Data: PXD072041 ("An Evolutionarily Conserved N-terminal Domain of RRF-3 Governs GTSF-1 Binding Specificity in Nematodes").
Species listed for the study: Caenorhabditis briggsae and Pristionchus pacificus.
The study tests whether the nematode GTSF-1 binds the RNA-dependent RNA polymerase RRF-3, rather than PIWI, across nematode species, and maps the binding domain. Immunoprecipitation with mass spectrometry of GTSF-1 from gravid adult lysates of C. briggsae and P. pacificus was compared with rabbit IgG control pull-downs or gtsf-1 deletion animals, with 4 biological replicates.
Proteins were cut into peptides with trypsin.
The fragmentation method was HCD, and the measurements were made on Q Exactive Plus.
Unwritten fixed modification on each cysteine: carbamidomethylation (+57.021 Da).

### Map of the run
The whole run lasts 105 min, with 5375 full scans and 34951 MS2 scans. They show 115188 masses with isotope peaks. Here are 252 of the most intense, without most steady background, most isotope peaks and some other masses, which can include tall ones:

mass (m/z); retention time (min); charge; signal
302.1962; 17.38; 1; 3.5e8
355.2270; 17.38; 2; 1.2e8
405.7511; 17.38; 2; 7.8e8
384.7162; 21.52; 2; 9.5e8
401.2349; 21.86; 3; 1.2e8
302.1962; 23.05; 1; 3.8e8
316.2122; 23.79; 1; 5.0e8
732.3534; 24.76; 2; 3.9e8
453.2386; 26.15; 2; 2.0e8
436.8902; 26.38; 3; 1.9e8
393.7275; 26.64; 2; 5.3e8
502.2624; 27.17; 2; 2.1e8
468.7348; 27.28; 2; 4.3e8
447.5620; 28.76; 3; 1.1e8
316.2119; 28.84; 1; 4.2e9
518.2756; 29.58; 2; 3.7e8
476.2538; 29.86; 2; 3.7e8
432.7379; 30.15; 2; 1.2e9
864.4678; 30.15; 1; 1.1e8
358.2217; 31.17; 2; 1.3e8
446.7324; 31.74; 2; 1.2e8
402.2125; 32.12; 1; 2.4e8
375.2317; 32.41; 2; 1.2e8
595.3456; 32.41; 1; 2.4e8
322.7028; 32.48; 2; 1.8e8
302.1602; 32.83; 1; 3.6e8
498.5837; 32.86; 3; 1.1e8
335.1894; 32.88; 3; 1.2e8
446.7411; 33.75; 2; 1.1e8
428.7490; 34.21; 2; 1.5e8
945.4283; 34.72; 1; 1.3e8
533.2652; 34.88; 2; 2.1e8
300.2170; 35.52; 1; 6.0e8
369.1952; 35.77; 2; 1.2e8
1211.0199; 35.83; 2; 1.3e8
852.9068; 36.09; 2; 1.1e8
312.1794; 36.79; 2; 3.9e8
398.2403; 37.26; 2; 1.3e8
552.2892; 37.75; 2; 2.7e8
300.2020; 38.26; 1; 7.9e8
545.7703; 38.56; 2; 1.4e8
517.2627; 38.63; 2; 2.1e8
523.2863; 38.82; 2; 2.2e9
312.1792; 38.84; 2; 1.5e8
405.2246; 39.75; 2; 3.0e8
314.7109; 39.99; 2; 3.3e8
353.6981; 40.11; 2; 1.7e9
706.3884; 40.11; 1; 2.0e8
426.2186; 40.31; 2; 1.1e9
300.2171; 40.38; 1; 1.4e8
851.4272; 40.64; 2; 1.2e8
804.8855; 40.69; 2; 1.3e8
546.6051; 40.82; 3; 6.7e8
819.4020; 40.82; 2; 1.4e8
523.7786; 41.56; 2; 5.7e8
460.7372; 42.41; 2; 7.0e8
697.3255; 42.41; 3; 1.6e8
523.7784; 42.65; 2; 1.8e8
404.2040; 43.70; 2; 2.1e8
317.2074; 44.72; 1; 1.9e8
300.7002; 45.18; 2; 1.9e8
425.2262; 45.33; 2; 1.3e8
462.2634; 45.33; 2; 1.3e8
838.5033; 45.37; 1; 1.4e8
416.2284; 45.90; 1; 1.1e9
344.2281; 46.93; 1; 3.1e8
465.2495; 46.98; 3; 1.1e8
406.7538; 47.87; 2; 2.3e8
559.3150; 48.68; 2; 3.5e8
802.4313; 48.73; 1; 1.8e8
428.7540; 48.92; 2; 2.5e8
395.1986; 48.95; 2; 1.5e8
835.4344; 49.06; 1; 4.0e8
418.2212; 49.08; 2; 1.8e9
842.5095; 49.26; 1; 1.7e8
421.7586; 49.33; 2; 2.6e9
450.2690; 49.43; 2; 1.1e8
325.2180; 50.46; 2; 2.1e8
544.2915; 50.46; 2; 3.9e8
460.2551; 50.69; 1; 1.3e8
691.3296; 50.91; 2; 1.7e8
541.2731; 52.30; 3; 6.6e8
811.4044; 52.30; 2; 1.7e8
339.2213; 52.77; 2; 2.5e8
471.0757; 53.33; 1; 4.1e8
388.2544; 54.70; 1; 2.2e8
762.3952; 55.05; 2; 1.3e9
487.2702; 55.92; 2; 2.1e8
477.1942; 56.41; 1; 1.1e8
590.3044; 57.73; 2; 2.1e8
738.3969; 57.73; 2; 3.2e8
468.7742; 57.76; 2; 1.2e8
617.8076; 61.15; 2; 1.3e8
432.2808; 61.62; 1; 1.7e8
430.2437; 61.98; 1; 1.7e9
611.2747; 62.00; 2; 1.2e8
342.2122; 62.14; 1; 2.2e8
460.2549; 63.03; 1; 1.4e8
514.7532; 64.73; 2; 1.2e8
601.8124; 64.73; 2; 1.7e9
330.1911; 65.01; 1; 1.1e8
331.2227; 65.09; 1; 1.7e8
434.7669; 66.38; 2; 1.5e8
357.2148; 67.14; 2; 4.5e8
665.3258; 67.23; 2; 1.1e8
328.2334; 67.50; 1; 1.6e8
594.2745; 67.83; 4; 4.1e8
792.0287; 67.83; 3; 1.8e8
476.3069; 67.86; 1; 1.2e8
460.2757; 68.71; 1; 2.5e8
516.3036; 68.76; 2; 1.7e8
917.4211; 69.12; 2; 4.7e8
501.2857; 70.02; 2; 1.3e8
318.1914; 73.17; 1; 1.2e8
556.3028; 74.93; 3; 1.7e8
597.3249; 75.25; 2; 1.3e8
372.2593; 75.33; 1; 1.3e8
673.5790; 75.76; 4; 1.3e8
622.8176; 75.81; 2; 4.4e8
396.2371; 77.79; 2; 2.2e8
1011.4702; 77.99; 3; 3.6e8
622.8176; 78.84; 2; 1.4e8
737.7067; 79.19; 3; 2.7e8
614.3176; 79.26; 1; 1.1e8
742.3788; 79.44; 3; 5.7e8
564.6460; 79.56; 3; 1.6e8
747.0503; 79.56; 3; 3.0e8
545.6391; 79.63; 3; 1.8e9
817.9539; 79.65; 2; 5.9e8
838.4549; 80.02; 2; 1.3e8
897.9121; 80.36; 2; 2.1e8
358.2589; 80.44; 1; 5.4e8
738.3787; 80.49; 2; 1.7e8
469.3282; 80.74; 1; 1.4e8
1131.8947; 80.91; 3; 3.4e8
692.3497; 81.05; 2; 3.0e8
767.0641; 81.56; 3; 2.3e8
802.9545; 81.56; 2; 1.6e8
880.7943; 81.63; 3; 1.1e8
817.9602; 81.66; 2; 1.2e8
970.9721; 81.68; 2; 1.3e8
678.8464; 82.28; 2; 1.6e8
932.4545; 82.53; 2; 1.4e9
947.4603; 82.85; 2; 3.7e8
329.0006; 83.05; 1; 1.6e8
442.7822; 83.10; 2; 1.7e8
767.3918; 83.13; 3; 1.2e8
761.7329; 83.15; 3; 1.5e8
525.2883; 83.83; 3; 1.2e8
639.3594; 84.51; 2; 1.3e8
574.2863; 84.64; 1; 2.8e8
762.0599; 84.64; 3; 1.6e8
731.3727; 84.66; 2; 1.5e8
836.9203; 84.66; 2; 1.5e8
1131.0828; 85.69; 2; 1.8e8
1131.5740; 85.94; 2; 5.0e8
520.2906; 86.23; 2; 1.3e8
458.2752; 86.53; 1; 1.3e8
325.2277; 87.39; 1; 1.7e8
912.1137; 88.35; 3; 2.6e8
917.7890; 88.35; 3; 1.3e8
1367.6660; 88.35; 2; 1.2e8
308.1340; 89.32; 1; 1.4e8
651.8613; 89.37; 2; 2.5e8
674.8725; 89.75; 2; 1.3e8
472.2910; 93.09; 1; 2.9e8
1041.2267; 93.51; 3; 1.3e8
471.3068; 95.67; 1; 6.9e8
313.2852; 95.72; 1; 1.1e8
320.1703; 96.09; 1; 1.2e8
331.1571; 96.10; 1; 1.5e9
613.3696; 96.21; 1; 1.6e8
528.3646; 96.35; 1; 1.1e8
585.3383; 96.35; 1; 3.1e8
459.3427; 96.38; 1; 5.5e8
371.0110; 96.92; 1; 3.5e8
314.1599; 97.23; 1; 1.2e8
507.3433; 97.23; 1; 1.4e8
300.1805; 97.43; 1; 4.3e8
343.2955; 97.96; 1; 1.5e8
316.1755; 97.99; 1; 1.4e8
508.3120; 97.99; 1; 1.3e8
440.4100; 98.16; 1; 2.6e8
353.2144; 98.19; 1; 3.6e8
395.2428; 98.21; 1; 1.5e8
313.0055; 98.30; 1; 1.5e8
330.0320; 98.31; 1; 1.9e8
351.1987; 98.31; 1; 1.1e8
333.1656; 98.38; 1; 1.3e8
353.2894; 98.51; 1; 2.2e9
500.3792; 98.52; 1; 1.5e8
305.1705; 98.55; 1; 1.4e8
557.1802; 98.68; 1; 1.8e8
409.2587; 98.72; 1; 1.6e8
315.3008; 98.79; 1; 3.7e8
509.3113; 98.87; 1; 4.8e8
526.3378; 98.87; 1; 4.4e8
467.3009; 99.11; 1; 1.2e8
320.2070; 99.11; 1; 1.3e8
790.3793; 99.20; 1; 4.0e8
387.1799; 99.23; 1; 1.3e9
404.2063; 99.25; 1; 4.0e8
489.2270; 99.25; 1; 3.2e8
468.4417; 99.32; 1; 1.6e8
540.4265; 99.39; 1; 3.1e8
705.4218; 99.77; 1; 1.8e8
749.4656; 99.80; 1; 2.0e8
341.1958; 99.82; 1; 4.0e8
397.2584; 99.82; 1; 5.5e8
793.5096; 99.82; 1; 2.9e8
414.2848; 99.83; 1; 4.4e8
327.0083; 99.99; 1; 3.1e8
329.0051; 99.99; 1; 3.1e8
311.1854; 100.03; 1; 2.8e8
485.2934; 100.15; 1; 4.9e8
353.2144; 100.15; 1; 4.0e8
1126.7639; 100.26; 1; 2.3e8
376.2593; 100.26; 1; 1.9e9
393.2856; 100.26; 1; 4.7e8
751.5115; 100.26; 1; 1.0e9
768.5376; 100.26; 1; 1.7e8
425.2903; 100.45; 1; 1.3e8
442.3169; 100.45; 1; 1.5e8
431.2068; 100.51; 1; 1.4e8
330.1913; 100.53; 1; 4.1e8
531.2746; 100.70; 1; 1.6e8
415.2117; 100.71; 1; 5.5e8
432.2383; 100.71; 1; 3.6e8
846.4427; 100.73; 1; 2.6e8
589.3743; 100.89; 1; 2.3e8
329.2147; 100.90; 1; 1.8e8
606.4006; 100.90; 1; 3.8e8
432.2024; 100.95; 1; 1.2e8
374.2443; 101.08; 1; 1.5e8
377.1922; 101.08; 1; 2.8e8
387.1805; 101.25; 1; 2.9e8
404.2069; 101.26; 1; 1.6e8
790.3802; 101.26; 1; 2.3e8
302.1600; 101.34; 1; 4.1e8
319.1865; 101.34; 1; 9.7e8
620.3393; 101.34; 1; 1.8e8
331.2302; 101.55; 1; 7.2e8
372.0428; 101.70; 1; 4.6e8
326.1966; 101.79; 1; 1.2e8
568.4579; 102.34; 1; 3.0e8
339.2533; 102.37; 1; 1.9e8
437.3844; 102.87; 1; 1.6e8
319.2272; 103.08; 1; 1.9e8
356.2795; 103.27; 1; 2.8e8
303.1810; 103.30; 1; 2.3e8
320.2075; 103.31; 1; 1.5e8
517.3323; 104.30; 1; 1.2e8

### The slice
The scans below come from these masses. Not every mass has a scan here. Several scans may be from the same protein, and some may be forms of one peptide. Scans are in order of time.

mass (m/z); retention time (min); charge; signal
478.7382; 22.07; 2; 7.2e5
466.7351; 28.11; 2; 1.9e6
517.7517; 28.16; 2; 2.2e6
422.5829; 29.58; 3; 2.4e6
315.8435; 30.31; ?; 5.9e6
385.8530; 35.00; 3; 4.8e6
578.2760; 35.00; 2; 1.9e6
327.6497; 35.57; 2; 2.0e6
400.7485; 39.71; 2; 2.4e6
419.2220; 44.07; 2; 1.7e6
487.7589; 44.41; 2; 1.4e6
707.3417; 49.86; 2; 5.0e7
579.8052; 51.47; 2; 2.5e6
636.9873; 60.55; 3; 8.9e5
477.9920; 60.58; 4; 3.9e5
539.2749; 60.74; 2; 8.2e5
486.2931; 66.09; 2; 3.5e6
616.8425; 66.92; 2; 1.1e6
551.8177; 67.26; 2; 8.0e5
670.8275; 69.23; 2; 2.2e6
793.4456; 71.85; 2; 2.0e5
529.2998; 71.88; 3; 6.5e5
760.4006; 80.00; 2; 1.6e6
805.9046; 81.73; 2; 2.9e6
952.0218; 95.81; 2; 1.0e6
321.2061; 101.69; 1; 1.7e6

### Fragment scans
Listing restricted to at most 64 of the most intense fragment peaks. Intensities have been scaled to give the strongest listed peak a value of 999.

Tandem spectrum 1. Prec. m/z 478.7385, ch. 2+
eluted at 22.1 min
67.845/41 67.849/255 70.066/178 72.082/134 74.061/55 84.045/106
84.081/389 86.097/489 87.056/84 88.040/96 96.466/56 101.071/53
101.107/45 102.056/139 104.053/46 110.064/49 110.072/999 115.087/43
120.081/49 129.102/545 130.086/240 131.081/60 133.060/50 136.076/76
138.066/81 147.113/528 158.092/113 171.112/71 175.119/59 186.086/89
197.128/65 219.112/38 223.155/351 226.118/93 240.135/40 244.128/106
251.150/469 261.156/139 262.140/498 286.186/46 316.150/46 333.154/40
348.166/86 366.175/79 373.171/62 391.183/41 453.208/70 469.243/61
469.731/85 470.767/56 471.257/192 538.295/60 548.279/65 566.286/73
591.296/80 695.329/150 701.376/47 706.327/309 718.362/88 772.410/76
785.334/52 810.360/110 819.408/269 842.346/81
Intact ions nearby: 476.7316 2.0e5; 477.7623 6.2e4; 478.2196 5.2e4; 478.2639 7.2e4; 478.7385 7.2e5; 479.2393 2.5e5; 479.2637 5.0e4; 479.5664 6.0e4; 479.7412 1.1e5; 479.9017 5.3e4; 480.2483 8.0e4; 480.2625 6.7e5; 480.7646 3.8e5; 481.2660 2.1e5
Peak annotations: 84.045 [imm. E-H2O], 84.081 [imm. K-NH3], 86.097 [imm. L/I], 88.040 [imm. D], 101.107 [imm. K], 102.056 [imm. E], 110.072 [imm. H], 129.102 [y1-H2O], 130.086 [y1-NH3], 147.113 [y1], 223.155 [a2], 244.128 [y2-H2O], 251.150 [b2], 262.140 [y2], 316.150 [int(LDS)], 348.166 [b6^2+], 366.175 [b3], 373.171 [y3-H2O], 391.183 [y3], 453.208 [b4], 469.731 [prec-H2O^2+], 538.295 [a5], 548.279 [b5-H2O], 566.286 [b5], 591.296 [y5], 695.329 [b6], 706.327 [y6], 810.360 [b7], 819.408 [y7]
Best hit: HLDSIEDK
Confidence: confident
From: Cytochrome P450 (WBGene00272567, A0A2A6CJT6, Pristionchus pacificus) (or a close relative)

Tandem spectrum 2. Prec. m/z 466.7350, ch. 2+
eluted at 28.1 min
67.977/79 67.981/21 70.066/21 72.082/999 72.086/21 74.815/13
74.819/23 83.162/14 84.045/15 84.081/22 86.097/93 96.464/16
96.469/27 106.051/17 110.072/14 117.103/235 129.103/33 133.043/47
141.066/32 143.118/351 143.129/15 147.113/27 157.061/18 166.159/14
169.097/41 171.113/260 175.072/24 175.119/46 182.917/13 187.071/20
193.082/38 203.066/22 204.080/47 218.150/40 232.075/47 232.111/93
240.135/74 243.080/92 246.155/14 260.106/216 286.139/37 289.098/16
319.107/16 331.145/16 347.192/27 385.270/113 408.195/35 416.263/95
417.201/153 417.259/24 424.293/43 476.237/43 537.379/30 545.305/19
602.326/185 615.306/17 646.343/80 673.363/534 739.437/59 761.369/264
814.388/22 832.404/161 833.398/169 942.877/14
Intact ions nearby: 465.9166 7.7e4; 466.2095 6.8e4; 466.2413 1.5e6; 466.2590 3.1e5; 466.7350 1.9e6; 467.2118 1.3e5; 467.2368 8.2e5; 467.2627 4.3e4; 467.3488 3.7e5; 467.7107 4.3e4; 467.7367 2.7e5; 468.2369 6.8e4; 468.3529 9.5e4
Peak annotations: 72.082 [imm. V], 84.045 [imm. E-H2O], 86.097 [imm. L/I], 133.043 [imm. C(cam)], 143.118 [int(GI-CO)], 171.113 [int(GI)], 175.119 [y1], 187.071 [int(GE)], 204.080 [int(CA-CO)], 232.075 [int(CA)], 232.111 [a2], 246.155 [y2], 260.106 [b2], 289.098 [int(CAG)], 331.145 [b3], 408.195 [y8-H2O^2+], 416.263 [y4], 417.201 [y8^2+], 545.305 [y5], 602.326 [y6], 673.363 [y7], 833.398 [y8]
Best hit: VCAGEGIAR
Confidence: confident
From: Cytochrome P450 (WBGene00272567, A0A2A6CJT6, Pristionchus pacificus)

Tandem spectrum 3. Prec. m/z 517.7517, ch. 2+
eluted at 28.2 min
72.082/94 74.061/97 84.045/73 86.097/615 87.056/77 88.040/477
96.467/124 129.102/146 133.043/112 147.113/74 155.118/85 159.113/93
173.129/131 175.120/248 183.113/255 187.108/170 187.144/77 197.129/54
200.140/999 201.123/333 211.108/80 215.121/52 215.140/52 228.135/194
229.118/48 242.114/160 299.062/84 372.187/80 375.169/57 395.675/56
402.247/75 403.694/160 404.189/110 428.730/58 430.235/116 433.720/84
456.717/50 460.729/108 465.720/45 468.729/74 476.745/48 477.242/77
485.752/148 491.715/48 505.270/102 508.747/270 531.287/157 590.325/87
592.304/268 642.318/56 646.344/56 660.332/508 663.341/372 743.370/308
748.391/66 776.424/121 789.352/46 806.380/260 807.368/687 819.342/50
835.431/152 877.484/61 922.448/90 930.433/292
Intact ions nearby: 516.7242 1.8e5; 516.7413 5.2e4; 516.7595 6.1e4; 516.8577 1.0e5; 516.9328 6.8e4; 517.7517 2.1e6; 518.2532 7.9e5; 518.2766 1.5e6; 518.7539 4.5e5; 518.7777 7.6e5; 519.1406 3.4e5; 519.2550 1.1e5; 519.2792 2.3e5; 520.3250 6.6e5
Peak annotations: 72.082 [imm. V], 84.045 [imm. E-H2O], 86.097 [imm. L/I], 87.056 [a1], 175.120 [y1], 200.140 [a2], 211.108 [b2-NH3], 228.135 [b2], 372.187 [y6-CH4SO^2+], 375.169 [b3], 395.675 [y6-NH3^2+], 402.247 [y3], 404.189 [y6^2+], 428.730 [y7-CH4SO^2+], 460.729 [y7^2+], 485.752 [prec-CH4SO^2+], 508.747 [prec-H2O^2+], 531.287 [y4], 642.318 [y5-H2O], 660.332 [y5], 743.370 [y6-CH4SO], 789.352 [y6-H2O], 807.368 [y6]
Best hit: NLM[+15.9949]EEQVR
Confidence: fairly confident
From: Cytochrome P450 (WBGene00272567, A0A2A6CJT6, Pristionchus pacificus)

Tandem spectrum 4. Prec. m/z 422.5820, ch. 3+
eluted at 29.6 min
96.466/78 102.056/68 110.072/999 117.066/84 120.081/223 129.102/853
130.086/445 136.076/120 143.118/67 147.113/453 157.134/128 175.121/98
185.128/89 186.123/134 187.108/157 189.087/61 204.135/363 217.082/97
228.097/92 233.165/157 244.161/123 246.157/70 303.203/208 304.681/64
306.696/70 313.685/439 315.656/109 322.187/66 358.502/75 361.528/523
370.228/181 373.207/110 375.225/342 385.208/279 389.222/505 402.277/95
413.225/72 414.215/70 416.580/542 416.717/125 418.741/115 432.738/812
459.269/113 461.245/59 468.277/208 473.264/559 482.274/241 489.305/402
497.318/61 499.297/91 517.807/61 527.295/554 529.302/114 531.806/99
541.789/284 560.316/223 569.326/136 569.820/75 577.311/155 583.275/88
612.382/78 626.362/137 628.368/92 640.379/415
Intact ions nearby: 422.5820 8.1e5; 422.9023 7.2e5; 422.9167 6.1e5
Peak annotations: 102.056 [imm. E], 110.072 [imm. H], 129.102 [y1-H2O], 130.086 [y1-NH3], 147.113 [y1], 186.123 [y2-H2O], 187.108 [y2-NH3], 204.135 [y2], 303.203 [y3], 304.681 [y6-H2O^2+], 313.685 [y6^2+], 370.228 [y7^2+], 389.222 [b6^2+], 416.580 [prec-H2O^3+], 432.738 [b7^2+], 473.264 [b8-H2O^2+], 482.274 [b8^2+], 489.305 [y5], 499.297 [a4], 527.295 [b4], 531.806 [b9^2+], 560.316 [b10^2+], 612.382 [a5], 626.362 [y6], 640.379 [b5]
Best hit: LRQEIHSVVGK
Confidence: confident
From: Cytochrome P450 (WBGene00272567, A0A2A6CJT6, Pristionchus pacificus)

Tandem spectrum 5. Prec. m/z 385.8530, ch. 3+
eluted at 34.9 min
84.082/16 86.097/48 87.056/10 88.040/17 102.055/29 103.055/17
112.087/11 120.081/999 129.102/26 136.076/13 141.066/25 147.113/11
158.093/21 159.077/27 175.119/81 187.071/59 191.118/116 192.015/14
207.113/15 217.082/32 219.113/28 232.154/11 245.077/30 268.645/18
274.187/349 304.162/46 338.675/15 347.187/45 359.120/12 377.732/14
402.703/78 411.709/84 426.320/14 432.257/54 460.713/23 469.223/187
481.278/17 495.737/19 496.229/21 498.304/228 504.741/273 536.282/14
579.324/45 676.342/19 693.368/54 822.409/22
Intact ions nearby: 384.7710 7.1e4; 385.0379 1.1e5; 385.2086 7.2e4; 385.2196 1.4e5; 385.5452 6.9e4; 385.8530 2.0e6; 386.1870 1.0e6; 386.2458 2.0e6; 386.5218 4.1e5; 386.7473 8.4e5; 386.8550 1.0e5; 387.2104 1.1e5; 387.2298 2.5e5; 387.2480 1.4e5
Peak annotations: 84.082 [imm. K-NH3], 87.056 [imm. N], 88.040 [imm. D], 102.055 [imm. E], 112.087 [imm. R-NH3], 120.081 [imm. F], 158.093 [y1-NH3], 159.077 [int(AD-CO)], 175.119 [y1], 187.071 [int(AD)], 191.118 [a2], 217.082 [int(DE-CO)], 219.113 [b2], 245.077 [int(DE)], 304.162 [y2], 338.675 [y5-NH3^2+], 347.187 [y5^2+], 359.120 [int(DEN)], 402.703 [y6-H2O^2+], 411.709 [y6^2+], 432.257 [y3], 460.713 [y7-NH3^2+], 469.223 [y7^2+], 495.737 [y8-H2O^2+], 496.229 [y8-NH3^2+], 504.741 [y8^2+], 579.324 [y4], 676.342 [y5-NH3], 693.368 [y5], 822.409 [y6]
Best hit: FADENFKER
Confidence: confident
From: Peptidyl-prolyl cis-trans isomerase (WBGene00304854, A0A8R1V7R6, Pristionchus pacificus)

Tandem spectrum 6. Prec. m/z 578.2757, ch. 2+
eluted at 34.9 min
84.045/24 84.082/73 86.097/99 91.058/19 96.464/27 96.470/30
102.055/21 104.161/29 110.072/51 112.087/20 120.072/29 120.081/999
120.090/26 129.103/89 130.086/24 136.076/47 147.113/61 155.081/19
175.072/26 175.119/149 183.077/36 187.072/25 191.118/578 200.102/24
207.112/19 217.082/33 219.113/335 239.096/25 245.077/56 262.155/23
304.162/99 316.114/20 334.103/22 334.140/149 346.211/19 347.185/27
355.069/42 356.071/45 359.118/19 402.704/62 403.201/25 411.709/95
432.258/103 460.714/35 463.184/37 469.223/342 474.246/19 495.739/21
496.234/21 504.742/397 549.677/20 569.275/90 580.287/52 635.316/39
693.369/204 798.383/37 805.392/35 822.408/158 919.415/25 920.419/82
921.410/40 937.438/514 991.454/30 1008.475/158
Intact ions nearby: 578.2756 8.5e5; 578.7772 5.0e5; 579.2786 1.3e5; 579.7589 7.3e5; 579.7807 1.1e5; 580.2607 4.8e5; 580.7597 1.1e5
The same neutral mass as scan 5, at another charge and at about the same time. Recurring here: that scan's y2, y3, y5, y5^2+, y6, y6^2+, y7^2+ and y8^2+.
Peak annotations: 84.045 [imm. E-H2O], 84.082 [imm. K-NH3], 102.055 [imm. E], 112.087 [imm. R-NH3], 120.081 [imm. F], 175.119 [y1], 187.072 [int(AD)], 191.118 [a2], 217.082 [int(DE-CO)], 219.113 [b2], 245.077 [int(DE)], 304.162 [y2], 316.114 [int(ADE)], 334.140 [b3], 347.185 [y5^2+], 359.118 [int(DEN)], 402.704 [y6-H2O^2+], 403.201 [y6-NH3^2+], 411.709 [y6^2+], 432.258 [y3], 460.714 [y7-NH3^2+], 463.184 [b4], 469.223 [y7^2+], 495.739 [y8-H2O^2+], 504.742 [y8^2+], 569.275 [prec-H2O^2+], 693.369 [y5], 805.392 [y6-NH3], 822.408 [y6], 920.419 [y7-NH3], 937.438 [y7], 991.454 [y8-NH3], 1008.475 [y8]
Best hit: FADENFKER
Confidence: confident
From: Peptidyl-prolyl cis-trans isomerase (WBGene00304854, A0A8R1V7R6, Pristionchus pacificus)

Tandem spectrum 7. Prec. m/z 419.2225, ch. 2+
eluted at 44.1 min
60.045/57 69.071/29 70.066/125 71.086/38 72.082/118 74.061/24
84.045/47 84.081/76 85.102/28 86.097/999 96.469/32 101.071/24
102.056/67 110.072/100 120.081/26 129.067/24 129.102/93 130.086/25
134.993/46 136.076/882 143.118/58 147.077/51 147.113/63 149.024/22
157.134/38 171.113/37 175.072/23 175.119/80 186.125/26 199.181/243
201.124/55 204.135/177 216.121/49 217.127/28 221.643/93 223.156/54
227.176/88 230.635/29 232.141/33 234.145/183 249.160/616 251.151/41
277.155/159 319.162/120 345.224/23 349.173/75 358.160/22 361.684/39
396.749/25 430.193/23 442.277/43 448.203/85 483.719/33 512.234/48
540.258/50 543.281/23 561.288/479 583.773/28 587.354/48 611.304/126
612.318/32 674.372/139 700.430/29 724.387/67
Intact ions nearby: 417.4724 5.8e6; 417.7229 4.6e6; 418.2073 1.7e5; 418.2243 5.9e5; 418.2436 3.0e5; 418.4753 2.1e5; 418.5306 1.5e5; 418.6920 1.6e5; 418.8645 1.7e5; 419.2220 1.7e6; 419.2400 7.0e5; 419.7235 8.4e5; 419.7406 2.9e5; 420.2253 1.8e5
Peak annotations: 84.045 [imm. E-H2O], 84.081 [imm. K-NH3], 86.097 [imm. L/I], 102.056 [imm. E], 129.102 [y1-H2O], 130.086 [y1-NH3], 136.076 [imm. Y], 147.113 [y1], 186.125 [y2-H2O], 199.181 [int(LL-CO)], 204.135 [y2], 227.176 [int(LL)], 249.160 [a2], 277.155 [b2], 319.162 [y3], 358.160 [int(LED)], 430.193 [y4-H2O], 448.203 [y4], 543.281 [y5-H2O], 561.288 [y5], 674.372 [y6]
Best hit: YLLEDGK
Confidence: confident
From: Cytochrome P450 (WBGene00272567, A0A2A6CJT6, Pristionchus pacificus)

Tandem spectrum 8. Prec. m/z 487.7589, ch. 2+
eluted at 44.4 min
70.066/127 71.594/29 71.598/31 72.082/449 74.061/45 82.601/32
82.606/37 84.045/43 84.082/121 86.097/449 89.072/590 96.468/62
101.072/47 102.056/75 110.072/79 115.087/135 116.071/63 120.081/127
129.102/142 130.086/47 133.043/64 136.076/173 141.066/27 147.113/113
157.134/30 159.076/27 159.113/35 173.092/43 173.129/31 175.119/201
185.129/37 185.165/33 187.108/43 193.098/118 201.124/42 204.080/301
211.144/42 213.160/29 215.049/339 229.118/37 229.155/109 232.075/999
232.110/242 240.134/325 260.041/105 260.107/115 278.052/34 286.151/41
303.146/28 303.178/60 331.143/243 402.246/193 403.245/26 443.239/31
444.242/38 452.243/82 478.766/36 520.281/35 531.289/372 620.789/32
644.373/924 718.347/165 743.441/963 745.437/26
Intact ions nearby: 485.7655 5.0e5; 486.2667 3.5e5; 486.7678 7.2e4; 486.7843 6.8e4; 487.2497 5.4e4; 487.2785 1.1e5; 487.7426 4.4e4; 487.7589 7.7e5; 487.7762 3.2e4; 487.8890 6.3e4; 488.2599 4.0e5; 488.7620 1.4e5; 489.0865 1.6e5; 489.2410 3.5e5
Peak annotations: 72.082 [imm. V], 84.045 [imm. E-H2O], 86.097 [imm. L/I], 101.072 [imm. Q], 102.056 [imm. E], 133.043 [imm. C(cam)], 175.119 [y1], 185.165 [int(VL-CO)], 201.124 [int(EV-CO)], 204.080 [a2], 213.160 [int(VL)], 229.118 [int(EV)], 232.075 [b2], 232.110 [int(CV-CO)], 260.107 [int(CV)], 286.151 [y2-NH3], 303.146 [a3], 303.178 [y2], 331.143 [b3], 402.246 [y3], 452.243 [y7^2+], 531.289 [y4], 644.373 [y5], 743.441 [y6]
Best hit: ACVLEVQR
Confidence: confident
From: a variant or close relative of Cytochrome P450 (WBGene00272567, A0A2A6CJT6, Pristionchus pacificus)

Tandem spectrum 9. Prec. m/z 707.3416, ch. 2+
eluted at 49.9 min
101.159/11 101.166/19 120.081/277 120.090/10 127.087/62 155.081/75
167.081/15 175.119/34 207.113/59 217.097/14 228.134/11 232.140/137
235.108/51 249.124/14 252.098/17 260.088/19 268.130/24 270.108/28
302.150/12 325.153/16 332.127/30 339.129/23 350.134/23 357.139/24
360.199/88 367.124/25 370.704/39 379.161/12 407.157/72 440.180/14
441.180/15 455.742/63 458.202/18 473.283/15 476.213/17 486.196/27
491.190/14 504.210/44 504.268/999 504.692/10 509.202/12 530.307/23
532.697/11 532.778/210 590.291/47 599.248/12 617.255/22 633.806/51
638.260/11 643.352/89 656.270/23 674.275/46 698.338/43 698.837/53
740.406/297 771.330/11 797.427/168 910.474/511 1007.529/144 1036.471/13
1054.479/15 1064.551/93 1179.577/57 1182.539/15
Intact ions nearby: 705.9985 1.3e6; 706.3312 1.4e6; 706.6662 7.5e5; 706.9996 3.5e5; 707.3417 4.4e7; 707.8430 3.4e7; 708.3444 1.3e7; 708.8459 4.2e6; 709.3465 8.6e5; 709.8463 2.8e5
Peak annotations: no assignments
Best hit: unidentified

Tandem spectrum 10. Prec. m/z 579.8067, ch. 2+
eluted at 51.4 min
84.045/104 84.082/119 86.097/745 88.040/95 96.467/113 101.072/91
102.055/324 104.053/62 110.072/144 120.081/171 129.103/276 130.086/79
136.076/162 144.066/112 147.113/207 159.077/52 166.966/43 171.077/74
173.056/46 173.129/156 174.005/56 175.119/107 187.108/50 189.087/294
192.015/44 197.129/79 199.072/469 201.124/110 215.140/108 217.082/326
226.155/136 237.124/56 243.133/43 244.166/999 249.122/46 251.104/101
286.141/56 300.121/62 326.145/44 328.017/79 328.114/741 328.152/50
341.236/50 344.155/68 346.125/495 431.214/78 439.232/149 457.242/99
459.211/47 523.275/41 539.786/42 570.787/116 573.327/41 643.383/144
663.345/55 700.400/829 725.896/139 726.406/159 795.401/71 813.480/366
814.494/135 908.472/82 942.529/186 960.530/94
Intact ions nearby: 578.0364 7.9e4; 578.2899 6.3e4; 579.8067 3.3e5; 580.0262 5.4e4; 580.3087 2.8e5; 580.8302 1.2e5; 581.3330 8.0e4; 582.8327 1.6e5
Peak annotations: 84.045 [imm. E-H2O], 84.082 [imm. K-NH3], 86.097 [imm. L/I], 88.040 [a1], 101.072 [imm. Q], 102.055 [imm. E], 129.103 [y1-H2O], 130.086 [y1-NH3], 147.113 [y1], 189.087 [a2], 197.129 [int(TI-H2O)], 199.072 [b2-H2O], 215.140 [int(TI)], 217.082 [b2], 226.155 [y2-H2O], 243.133 [int(EI)], 244.166 [y2], 328.114 [b3-H2O], 344.155 [int(GGQT)], 346.125 [b3], 431.214 [a4], 459.211 [b4], 643.383 [y6], 700.400 [y7], 813.480 [y8], 942.529 [y9]
Best hit: DTEIGGQTIPK
Confidence: confident
From: Cytochrome P450 (WBGene00272567, A0A2A6CJT6, Pristionchus pacificus)

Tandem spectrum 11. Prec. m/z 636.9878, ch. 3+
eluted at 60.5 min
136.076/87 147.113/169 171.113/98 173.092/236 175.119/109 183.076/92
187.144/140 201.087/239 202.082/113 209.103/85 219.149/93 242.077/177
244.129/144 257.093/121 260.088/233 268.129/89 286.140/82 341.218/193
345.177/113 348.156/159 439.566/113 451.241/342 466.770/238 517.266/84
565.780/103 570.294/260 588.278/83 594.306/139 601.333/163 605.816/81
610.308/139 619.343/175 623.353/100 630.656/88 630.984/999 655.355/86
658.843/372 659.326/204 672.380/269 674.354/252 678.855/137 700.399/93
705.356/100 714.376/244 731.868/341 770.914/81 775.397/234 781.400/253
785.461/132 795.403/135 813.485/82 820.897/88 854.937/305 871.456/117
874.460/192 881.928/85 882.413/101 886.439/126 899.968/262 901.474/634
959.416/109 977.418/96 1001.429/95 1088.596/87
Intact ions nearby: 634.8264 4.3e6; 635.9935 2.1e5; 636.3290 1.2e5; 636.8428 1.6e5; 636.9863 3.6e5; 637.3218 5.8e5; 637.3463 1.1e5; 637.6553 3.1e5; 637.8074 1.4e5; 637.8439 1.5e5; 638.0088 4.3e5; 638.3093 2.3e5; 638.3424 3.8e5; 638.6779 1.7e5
Peak annotations: 147.113 [y1], 173.092 [a2], 183.076 [b2-H2O], 201.087 [b2], 244.129 [y2-NH3], 345.177 [y3-NH3], 348.156 [b3], 466.770 [y8^2+], 570.294 [y15^3+], 610.308 [y11^2+], 630.984 [prec-H2O^3+], 655.355 [y6-NH3], 672.380 [y6], 674.354 [y12^2+], 731.868 [y13^2+], 781.400 [y14^2+], 785.461 [y7], 854.937 [y15^2+], 881.928 [b16^2+], 959.416 [b9-H2O], 977.418 [b9]
Best hit: EAFVDKGDDFLGRPTNK
Confidence: confident
From: Cytochrome P450 (WBGene00272567, A0A2A6CJT6, Pristionchus pacificus)

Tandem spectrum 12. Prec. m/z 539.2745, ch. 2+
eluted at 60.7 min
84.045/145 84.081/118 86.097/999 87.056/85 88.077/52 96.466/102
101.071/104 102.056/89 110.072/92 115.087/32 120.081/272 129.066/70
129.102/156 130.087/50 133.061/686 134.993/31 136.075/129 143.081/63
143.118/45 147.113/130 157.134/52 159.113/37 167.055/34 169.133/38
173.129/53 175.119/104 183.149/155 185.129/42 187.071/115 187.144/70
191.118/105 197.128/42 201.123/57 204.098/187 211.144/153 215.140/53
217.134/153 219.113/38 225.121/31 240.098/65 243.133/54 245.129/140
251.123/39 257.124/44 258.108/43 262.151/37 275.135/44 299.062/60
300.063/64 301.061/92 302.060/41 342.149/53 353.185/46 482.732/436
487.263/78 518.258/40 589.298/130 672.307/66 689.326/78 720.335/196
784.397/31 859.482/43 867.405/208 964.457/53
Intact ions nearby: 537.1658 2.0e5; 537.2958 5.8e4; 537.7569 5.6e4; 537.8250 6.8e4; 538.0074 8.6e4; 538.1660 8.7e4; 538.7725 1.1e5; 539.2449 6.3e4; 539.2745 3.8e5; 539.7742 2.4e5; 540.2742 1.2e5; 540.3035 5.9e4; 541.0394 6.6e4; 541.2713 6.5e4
Peak annotations: 84.045 [imm. Q-NH3], 84.081 [imm. K-NH3], 86.097 [imm. L/I], 101.071 [imm. Q], 120.081 [imm. F], 129.102 [y1-H2O], 130.087 [y1-NH3], 147.113 [y1], 183.149 [a2], 187.071 [int(AD)], 211.144 [b2], 217.134 [int(PF-CO)], 245.129 [int(PF)], 257.124 [int(QQ)], 482.732 [y8^2+], 518.258 [y4], 589.298 [y5], 720.335 [y6], 867.405 [y7], 964.457 [y8]
Best hit: LPFMADQQK
Confidence: fairly confident
From: Cytochrome P450 (WBGene00272567, A0A2A6CJT6, Pristionchus pacificus)

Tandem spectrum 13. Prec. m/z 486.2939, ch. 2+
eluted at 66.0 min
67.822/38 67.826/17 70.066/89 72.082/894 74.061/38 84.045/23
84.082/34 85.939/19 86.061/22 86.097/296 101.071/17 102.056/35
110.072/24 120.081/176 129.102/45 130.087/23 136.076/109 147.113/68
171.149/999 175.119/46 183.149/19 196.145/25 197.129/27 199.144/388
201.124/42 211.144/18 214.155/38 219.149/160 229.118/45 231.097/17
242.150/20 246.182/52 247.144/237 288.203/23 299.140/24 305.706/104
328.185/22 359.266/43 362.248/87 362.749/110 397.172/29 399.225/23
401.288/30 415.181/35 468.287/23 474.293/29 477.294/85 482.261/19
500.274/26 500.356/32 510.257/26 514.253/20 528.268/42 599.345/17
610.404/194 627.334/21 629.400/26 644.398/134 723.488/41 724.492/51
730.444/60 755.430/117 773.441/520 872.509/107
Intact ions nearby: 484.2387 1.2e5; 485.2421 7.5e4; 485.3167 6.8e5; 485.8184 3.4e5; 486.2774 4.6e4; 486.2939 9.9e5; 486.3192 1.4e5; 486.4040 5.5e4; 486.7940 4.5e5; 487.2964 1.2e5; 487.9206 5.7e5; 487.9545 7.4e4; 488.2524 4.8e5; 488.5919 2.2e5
Peak annotations: 72.082 [imm. V], 84.045 [imm. E-H2O], 84.082 [imm. K-NH3], 86.097 [imm. L/I], 102.056 [imm. E], 129.102 [y1-H2O], 130.087 [y1-NH3], 147.113 [y1], 171.149 [a2], 199.144 [b2], 201.124 [int(VE-CO)], 229.118 [int(VE)], 246.182 [y2], 328.185 [b3], 359.266 [y3], 399.225 [int(VEGL)], 415.181 [int(EGLD)], 474.293 [y4], 644.398 [y6], 755.430 [y7-H2O], 773.441 [y7], 872.509 [y8]
Best hit: VVEGLDIVK
Confidence: confident
From: Peptidyl-prolyl cis-trans isomerase (WBGene00304854, A0A8R1V7R6, Pristionchus pacificus)

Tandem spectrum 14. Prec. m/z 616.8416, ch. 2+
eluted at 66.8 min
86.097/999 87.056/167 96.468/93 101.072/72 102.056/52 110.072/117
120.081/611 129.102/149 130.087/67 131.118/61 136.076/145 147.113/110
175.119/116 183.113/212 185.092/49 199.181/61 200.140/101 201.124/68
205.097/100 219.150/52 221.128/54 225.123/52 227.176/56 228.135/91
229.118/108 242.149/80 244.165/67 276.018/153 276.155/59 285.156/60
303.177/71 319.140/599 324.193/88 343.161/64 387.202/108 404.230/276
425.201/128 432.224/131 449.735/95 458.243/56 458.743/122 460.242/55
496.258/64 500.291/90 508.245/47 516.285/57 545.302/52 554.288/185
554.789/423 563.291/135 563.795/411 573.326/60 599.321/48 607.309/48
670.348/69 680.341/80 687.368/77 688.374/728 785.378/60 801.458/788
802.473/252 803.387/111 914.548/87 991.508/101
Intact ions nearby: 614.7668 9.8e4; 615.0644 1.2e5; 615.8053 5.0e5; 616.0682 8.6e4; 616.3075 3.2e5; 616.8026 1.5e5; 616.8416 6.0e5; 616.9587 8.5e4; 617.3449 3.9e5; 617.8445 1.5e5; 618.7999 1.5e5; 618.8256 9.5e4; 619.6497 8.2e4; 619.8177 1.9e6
Peak annotations: 86.097 [imm. L/I], 87.056 [imm. N], 101.072 [imm. Q], 120.081 [imm. F], 175.119 [y1], 199.181 [int(IL-CO)], 200.140 [int(NI-CO)], 205.097 [b2], 227.176 [int(IL)], 228.135 [int(NI)], 285.156 [int(GNI)], 303.177 [y2], 319.140 [b3], 404.230 [a4], 432.224 [b4], 516.285 [y4], 599.321 [b6-NH3], 688.374 [y6], 801.458 [y7], 914.548 [y8]
Best hit: FGNILATNVQR
Confidence: confident
From: Cytochrome P450 (WBGene00272567, A0A2A6CJT6, Pristionchus pacificus)

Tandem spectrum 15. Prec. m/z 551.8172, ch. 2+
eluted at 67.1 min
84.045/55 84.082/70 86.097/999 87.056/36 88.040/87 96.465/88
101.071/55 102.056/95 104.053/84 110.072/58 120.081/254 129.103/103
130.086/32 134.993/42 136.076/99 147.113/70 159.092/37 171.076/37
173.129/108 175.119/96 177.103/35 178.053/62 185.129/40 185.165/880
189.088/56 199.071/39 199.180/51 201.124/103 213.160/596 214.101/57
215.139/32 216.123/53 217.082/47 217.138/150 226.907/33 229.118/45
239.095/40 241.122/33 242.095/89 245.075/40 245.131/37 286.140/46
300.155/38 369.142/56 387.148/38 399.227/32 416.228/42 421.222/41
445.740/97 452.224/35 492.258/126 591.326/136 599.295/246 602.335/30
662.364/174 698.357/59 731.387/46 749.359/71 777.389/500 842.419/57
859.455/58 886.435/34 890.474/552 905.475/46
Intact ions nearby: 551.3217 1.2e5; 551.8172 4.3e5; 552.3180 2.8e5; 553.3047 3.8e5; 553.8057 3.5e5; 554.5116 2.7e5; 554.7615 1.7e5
Peak annotations: no assignments
Best hit: none found

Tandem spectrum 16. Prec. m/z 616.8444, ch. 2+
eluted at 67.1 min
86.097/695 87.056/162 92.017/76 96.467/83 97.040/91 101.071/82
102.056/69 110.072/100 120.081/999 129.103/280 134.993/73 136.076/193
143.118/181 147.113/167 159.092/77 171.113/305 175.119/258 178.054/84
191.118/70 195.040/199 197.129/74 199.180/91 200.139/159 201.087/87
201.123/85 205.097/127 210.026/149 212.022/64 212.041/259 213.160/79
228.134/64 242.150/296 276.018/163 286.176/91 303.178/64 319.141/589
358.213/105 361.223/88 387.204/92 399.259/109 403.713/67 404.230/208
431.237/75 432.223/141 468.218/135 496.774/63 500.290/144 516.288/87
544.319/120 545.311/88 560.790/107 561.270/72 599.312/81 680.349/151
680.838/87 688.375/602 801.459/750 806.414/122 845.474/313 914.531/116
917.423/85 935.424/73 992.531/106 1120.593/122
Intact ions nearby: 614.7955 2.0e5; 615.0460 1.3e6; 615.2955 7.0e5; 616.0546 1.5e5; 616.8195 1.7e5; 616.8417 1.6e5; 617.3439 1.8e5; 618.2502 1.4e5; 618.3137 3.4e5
The same precursor as scan 14 and at about the same time. The peaks in common include that scan's b2, b3, b4, y1, y2, y4, y6 and y7.
Peak annotations: 86.097 [imm. L/I], 87.056 [imm. N], 101.071 [imm. Q], 120.081 [imm. F], 175.119 [y1], 200.139 [int(NI-CO)], 205.097 [b2], 228.134 [int(NI)], 286.176 [int(LAT)], 303.178 [y2], 319.141 [b3], 399.259 [int(ILAT)], 404.230 [a4], 432.223 [b4], 516.288 [y4], 545.311 [b5], 688.375 [y6], 801.459 [y7]
Best hit: FGNILATNVQR
Confidence: confident
From: Cytochrome P450 (WBGene00272567, A0A2A6CJT6, Pristionchus pacificus)

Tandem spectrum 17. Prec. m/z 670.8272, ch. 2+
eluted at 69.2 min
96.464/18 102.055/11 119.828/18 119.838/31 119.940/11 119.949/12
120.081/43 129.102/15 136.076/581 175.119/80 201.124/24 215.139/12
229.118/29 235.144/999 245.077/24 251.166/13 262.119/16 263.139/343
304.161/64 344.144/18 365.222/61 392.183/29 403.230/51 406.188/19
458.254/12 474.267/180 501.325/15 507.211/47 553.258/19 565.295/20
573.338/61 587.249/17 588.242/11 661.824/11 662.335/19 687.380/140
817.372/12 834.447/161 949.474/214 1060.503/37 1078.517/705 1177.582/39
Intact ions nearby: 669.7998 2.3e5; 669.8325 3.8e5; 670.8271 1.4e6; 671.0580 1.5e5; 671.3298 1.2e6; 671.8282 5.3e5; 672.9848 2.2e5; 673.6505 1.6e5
Peak annotations: 102.055 [imm. E], 120.081 [imm. F], 136.076 [imm. Y], 175.119 [y1], 201.124 [int(VE-CO)], 229.118 [int(VE)], 235.144 [a2], 245.077 [int(ED)], 262.119 [int(FN)], 263.139 [b2], 304.161 [y2], 344.144 [int(VED)], 392.183 [b3], 403.230 [y3], 474.267 [y4], 507.211 [b4], 573.338 [y5], 661.824 [prec-H2O^2+], 687.380 [y6], 834.447 [y7], 949.474 [y8], 1060.503 [y9-H2O], 1078.517 [y9], 1177.582 [y10]
Best hit: YVEDFNVAVER
Confidence: confident
From: Cytochrome P450 (WBGene00272567, A0A2A6CJT6, Pristionchus pacificus)

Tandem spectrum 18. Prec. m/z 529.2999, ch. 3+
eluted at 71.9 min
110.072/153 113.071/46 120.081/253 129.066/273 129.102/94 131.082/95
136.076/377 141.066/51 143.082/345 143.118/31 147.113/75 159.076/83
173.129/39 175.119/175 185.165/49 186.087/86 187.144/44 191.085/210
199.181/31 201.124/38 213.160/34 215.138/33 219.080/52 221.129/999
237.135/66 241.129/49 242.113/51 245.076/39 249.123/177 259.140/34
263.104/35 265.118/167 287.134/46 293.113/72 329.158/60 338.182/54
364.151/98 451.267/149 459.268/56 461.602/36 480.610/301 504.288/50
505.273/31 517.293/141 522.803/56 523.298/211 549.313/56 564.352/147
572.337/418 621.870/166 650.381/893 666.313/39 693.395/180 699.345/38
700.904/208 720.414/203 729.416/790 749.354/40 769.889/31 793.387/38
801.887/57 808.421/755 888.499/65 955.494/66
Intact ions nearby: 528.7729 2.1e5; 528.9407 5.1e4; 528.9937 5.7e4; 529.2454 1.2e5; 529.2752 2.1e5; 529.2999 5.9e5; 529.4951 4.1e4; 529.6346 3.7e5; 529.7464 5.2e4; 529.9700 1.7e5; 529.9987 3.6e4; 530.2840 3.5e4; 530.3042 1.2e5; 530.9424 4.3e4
Peak annotations: 120.081 [imm. F], 129.066 [b2], 175.119 [y1], 186.087 [b3], 259.140 [a4], 287.134 [b4], 522.803 [y8^2+], 523.298 [prec-H2O^3+], 549.313 [y4], 572.337 [y9^2+], 621.870 [y10^2+], 650.381 [y11^2+], 700.904 [y12^2+], 720.414 [y13-H2O^2+], 729.416 [y13^2+], 888.499 [y7]
Best hit: GAGTGVVRPIEQFVR
Confidence: confident
From: Uncharacterized protein (WBGene00105758, A0A2A6CTY8, Pristionchus pacificus)
Probable second peptide in the scan: TFDEIIYR (2+, m/z 528.77): 249.123 [b2], 338.182 [y2], 364.151 [b3], 451.267 [y3], 564.352 [y4], 693.395 [y5], 808.421 [y6], 955.494 [y7]

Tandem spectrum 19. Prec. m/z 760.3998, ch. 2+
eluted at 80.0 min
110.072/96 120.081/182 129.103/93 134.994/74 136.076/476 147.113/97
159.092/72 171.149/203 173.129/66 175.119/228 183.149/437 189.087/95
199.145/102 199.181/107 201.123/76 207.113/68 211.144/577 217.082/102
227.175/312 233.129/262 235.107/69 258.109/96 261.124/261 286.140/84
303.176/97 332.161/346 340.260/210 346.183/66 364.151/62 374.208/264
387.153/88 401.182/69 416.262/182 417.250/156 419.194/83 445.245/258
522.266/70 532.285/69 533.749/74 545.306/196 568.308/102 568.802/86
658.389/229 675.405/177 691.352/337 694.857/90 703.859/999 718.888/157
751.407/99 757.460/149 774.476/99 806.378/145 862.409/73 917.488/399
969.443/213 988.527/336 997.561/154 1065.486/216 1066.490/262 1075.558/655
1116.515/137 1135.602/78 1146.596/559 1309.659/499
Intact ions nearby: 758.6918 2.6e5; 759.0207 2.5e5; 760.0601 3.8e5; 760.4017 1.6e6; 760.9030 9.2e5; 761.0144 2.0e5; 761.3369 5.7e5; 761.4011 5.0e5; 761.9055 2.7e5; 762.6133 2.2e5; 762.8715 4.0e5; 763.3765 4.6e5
Peak annotations: 136.076 [imm. Y], 175.119 [y1], 183.149 [a2], 207.113 [int(YA-CO)], 211.144 [b2], 233.129 [int(PY-CO)], 235.107 [int(YA)], 261.124 [int(PY)], 303.176 [y2], 332.161 [int(PYA)], 374.208 [b3], 416.262 [y3], 417.250 [a4], 419.194 [int(PYAS)], 445.245 [b4], 545.306 [y4], 658.389 [y5], 694.857 [y12-H2O^2+], 703.859 [y12^2+], 757.460 [y6], 862.409 [b8], 917.488 [y7], 988.527 [y8], 1075.558 [y9], 1146.596 [y10], 1309.659 [y11]
Best hit: LPYASACVLELQR
Confidence: confident
From: Cytochrome P450 (WBGene00272567, A0A2A6CJT6, Pristionchus pacificus)

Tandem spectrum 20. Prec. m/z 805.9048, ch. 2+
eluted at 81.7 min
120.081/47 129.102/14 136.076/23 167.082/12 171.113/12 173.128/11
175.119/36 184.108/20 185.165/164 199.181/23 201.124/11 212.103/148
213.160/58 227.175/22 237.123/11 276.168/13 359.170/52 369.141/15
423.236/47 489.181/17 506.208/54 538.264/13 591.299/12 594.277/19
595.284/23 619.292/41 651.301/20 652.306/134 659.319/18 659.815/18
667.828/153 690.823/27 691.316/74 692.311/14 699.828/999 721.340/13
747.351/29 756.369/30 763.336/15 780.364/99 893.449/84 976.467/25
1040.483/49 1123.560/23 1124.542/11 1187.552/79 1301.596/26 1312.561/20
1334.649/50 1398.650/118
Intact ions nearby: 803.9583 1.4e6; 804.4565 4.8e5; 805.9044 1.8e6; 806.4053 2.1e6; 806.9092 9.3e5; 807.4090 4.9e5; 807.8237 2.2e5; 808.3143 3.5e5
Peak annotations: 120.081 [imm. F], 175.119 [y1], 184.108 [int(PN-CO)], 185.165 [a2], 212.103 [int(PN)], 213.160 [b2], 276.168 [y2], 359.170 [int(PNF)], 423.236 [y3], 506.208 [int(PNFM[+15.9949])], 538.264 [y4], 594.277 [y10^2+], 595.284 [y5], 619.292 [int(PNFM[+15.9949]L)], 651.301 [y11^2+], 652.306 [y6], 667.828 [y12-CH4SO^2+], 690.823 [y12-H2O^2+], 691.316 [y12-NH3^2+], 699.828 [y12^2+], 747.351 [int(PNFM[+15.9949]LQ)], 756.369 [y13^2+], 763.336 [y7-NH3], 780.364 [y7], 893.449 [y8], 1040.483 [y9], 1123.560 [y10-CH4SO], 1187.552 [y10], 1301.596 [y11], 1334.649 [y12-CH4SO], 1398.650 [y12]
Best hit: VIPNFM[+15.9949]LQGGDFTR
Confidence: confident
From: Peptidyl-prolyl cis-trans isomerase (WBGene00304854, A0A8R1V7R6, Pristionchus pacificus)

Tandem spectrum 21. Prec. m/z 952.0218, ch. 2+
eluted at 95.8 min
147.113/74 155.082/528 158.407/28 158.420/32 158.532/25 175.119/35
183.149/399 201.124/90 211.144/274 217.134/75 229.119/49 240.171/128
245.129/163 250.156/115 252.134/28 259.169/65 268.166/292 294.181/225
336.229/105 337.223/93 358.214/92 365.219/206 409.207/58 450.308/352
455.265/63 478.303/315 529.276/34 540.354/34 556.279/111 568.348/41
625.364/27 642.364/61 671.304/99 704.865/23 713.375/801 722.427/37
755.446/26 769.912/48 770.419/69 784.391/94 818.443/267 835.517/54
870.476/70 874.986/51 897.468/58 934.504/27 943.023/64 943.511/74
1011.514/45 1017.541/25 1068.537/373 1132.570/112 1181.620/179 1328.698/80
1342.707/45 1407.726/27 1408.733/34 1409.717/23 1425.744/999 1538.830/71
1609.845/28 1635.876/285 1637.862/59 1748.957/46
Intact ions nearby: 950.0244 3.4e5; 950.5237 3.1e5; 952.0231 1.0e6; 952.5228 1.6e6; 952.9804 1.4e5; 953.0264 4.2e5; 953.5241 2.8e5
Peak annotations: 147.113 [y1], 155.082 [b2], 183.149 [int(PL-CO)], 201.124 [int(LD-CO)], 211.144 [int(PL)], 217.134 [int(PF-CO)], 229.119 [int(LD)], 240.171 [a3], 245.129 [int(PF)], 250.156 [b3-H2O], 268.166 [b3], 294.181 [y2], 337.223 [a4], 358.214 [int(LPF)], 365.219 [b4], 409.207 [y3], 450.308 [a5], 455.265 [int(PLPF)], 478.303 [b5], 529.276 [int(PFIGN)], 556.279 [y4], 568.348 [int(PLPFI)], 642.364 [int(PFIGNL)], 671.304 [y5], 704.865 [y12-NH3^2+], 713.375 [y12^2+], 722.427 [b7], 769.912 [y13^2+], 770.419 [y13^2+ isotope], 784.391 [y6], 818.443 [y14^2+], 874.986 [y15^2+], 897.468 [y7], 943.023 [prec-H2O^2+], 943.511 [prec-NH3^2+], 1011.514 [y8], 1068.537 [y9], 1181.620 [y10], 1328.698 [y11], 1407.726 [y12-H2O], 1408.733 [y12-H2O isotope], 1425.744 [y12], 1538.830 [y13], 1635.876 [y14], 1748.957 [y15]
Best hit: GPLPLPFIGNLLDFDFK
Confidence: confident
From: Cytochrome P450 (WBGene00272567, A0A2A6CJT6, Pristionchus pacificus)

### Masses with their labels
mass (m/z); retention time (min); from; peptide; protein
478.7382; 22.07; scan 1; HLDSIEDK; Cytochrome P450 (A0A2A6CJT6) (or a close relative)
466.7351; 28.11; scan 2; VCAGEGIAR; Cytochrome P450 (A0A2A6CJT6)
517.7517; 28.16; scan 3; NLM[+15.9949]EEQVR; Cytochrome P450 (A0A2A6CJT6)
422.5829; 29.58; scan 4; LRQEIHSVVGK; Cytochrome P450 (A0A2A6CJT6)
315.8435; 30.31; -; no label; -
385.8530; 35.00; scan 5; FADENFKER; Peptidyl-prolyl cis-trans isomerase (A0A8R1V7R6)
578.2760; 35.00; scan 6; FADENFKER; Peptidyl-prolyl cis-trans isomerase (A0A8R1V7R6)
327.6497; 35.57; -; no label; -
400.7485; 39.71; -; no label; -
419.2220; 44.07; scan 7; YLLEDGK; Cytochrome P450 (A0A2A6CJT6)
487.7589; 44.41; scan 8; ACVLEVQR; a variant or close relative of Cytochrome P450 (A0A2A6CJT6)
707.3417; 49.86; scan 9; no label; -
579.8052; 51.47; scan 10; DTEIGGQTIPK; Cytochrome P450 (A0A2A6CJT6)
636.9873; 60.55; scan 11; EAFVDKGDDFLGRPTNK; Cytochrome P450 (A0A2A6CJT6)
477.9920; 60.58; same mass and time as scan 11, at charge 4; EAFVDKGDDFLGRPTNK; Cytochrome P450 (A0A2A6CJT6)
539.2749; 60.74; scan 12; LPFMADQQK; Cytochrome P450 (A0A2A6CJT6)
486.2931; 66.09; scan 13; VVEGLDIVK; Peptidyl-prolyl cis-trans isomerase (A0A8R1V7R6)
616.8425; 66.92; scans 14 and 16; FGNILATNVQR; Cytochrome P450 (A0A2A6CJT6)
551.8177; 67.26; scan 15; no label; -
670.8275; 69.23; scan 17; YVEDFNVAVER; Cytochrome P450 (A0A2A6CJT6)
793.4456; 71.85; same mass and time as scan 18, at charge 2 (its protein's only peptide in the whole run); GAGTGVVRPIEQFVR; Uncharacterized protein (A0A2A6CTY8) (rests on one peptide)
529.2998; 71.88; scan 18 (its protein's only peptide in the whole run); GAGTGVVRPIEQFVR; Uncharacterized protein (A0A2A6CTY8) (rests on one peptide)
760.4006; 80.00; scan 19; LPYASACVLELQR; Cytochrome P450 (A0A2A6CJT6)
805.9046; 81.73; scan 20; VIPNFM[+15.9949]LQGGDFTR; Peptidyl-prolyl cis-trans isomerase (A0A8R1V7R6)
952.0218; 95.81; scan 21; GPLPLPFIGNLLDFDFK; Cytochrome P450 (A0A2A6CJT6)
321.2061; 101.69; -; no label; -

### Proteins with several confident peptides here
- Scans 1, 2, 3, 4, 7, 8, 10, 11, 12, 14, 16, 17, 19 and 21: 13 peptides of Cytochrome P450 (WBGene00272567, A0A2A6CJT6, Pristionchus pacificus) or of its close relatives.
- Scans 5, 6, 13 and 20: 3 peptides of Peptidyl-prolyl cis-trans isomerase (WBGene00304854, A0A8R1V7R6, Pristionchus pacificus). These scans cover residues 63-76, 90-98 and 139-147 of its 172 residues.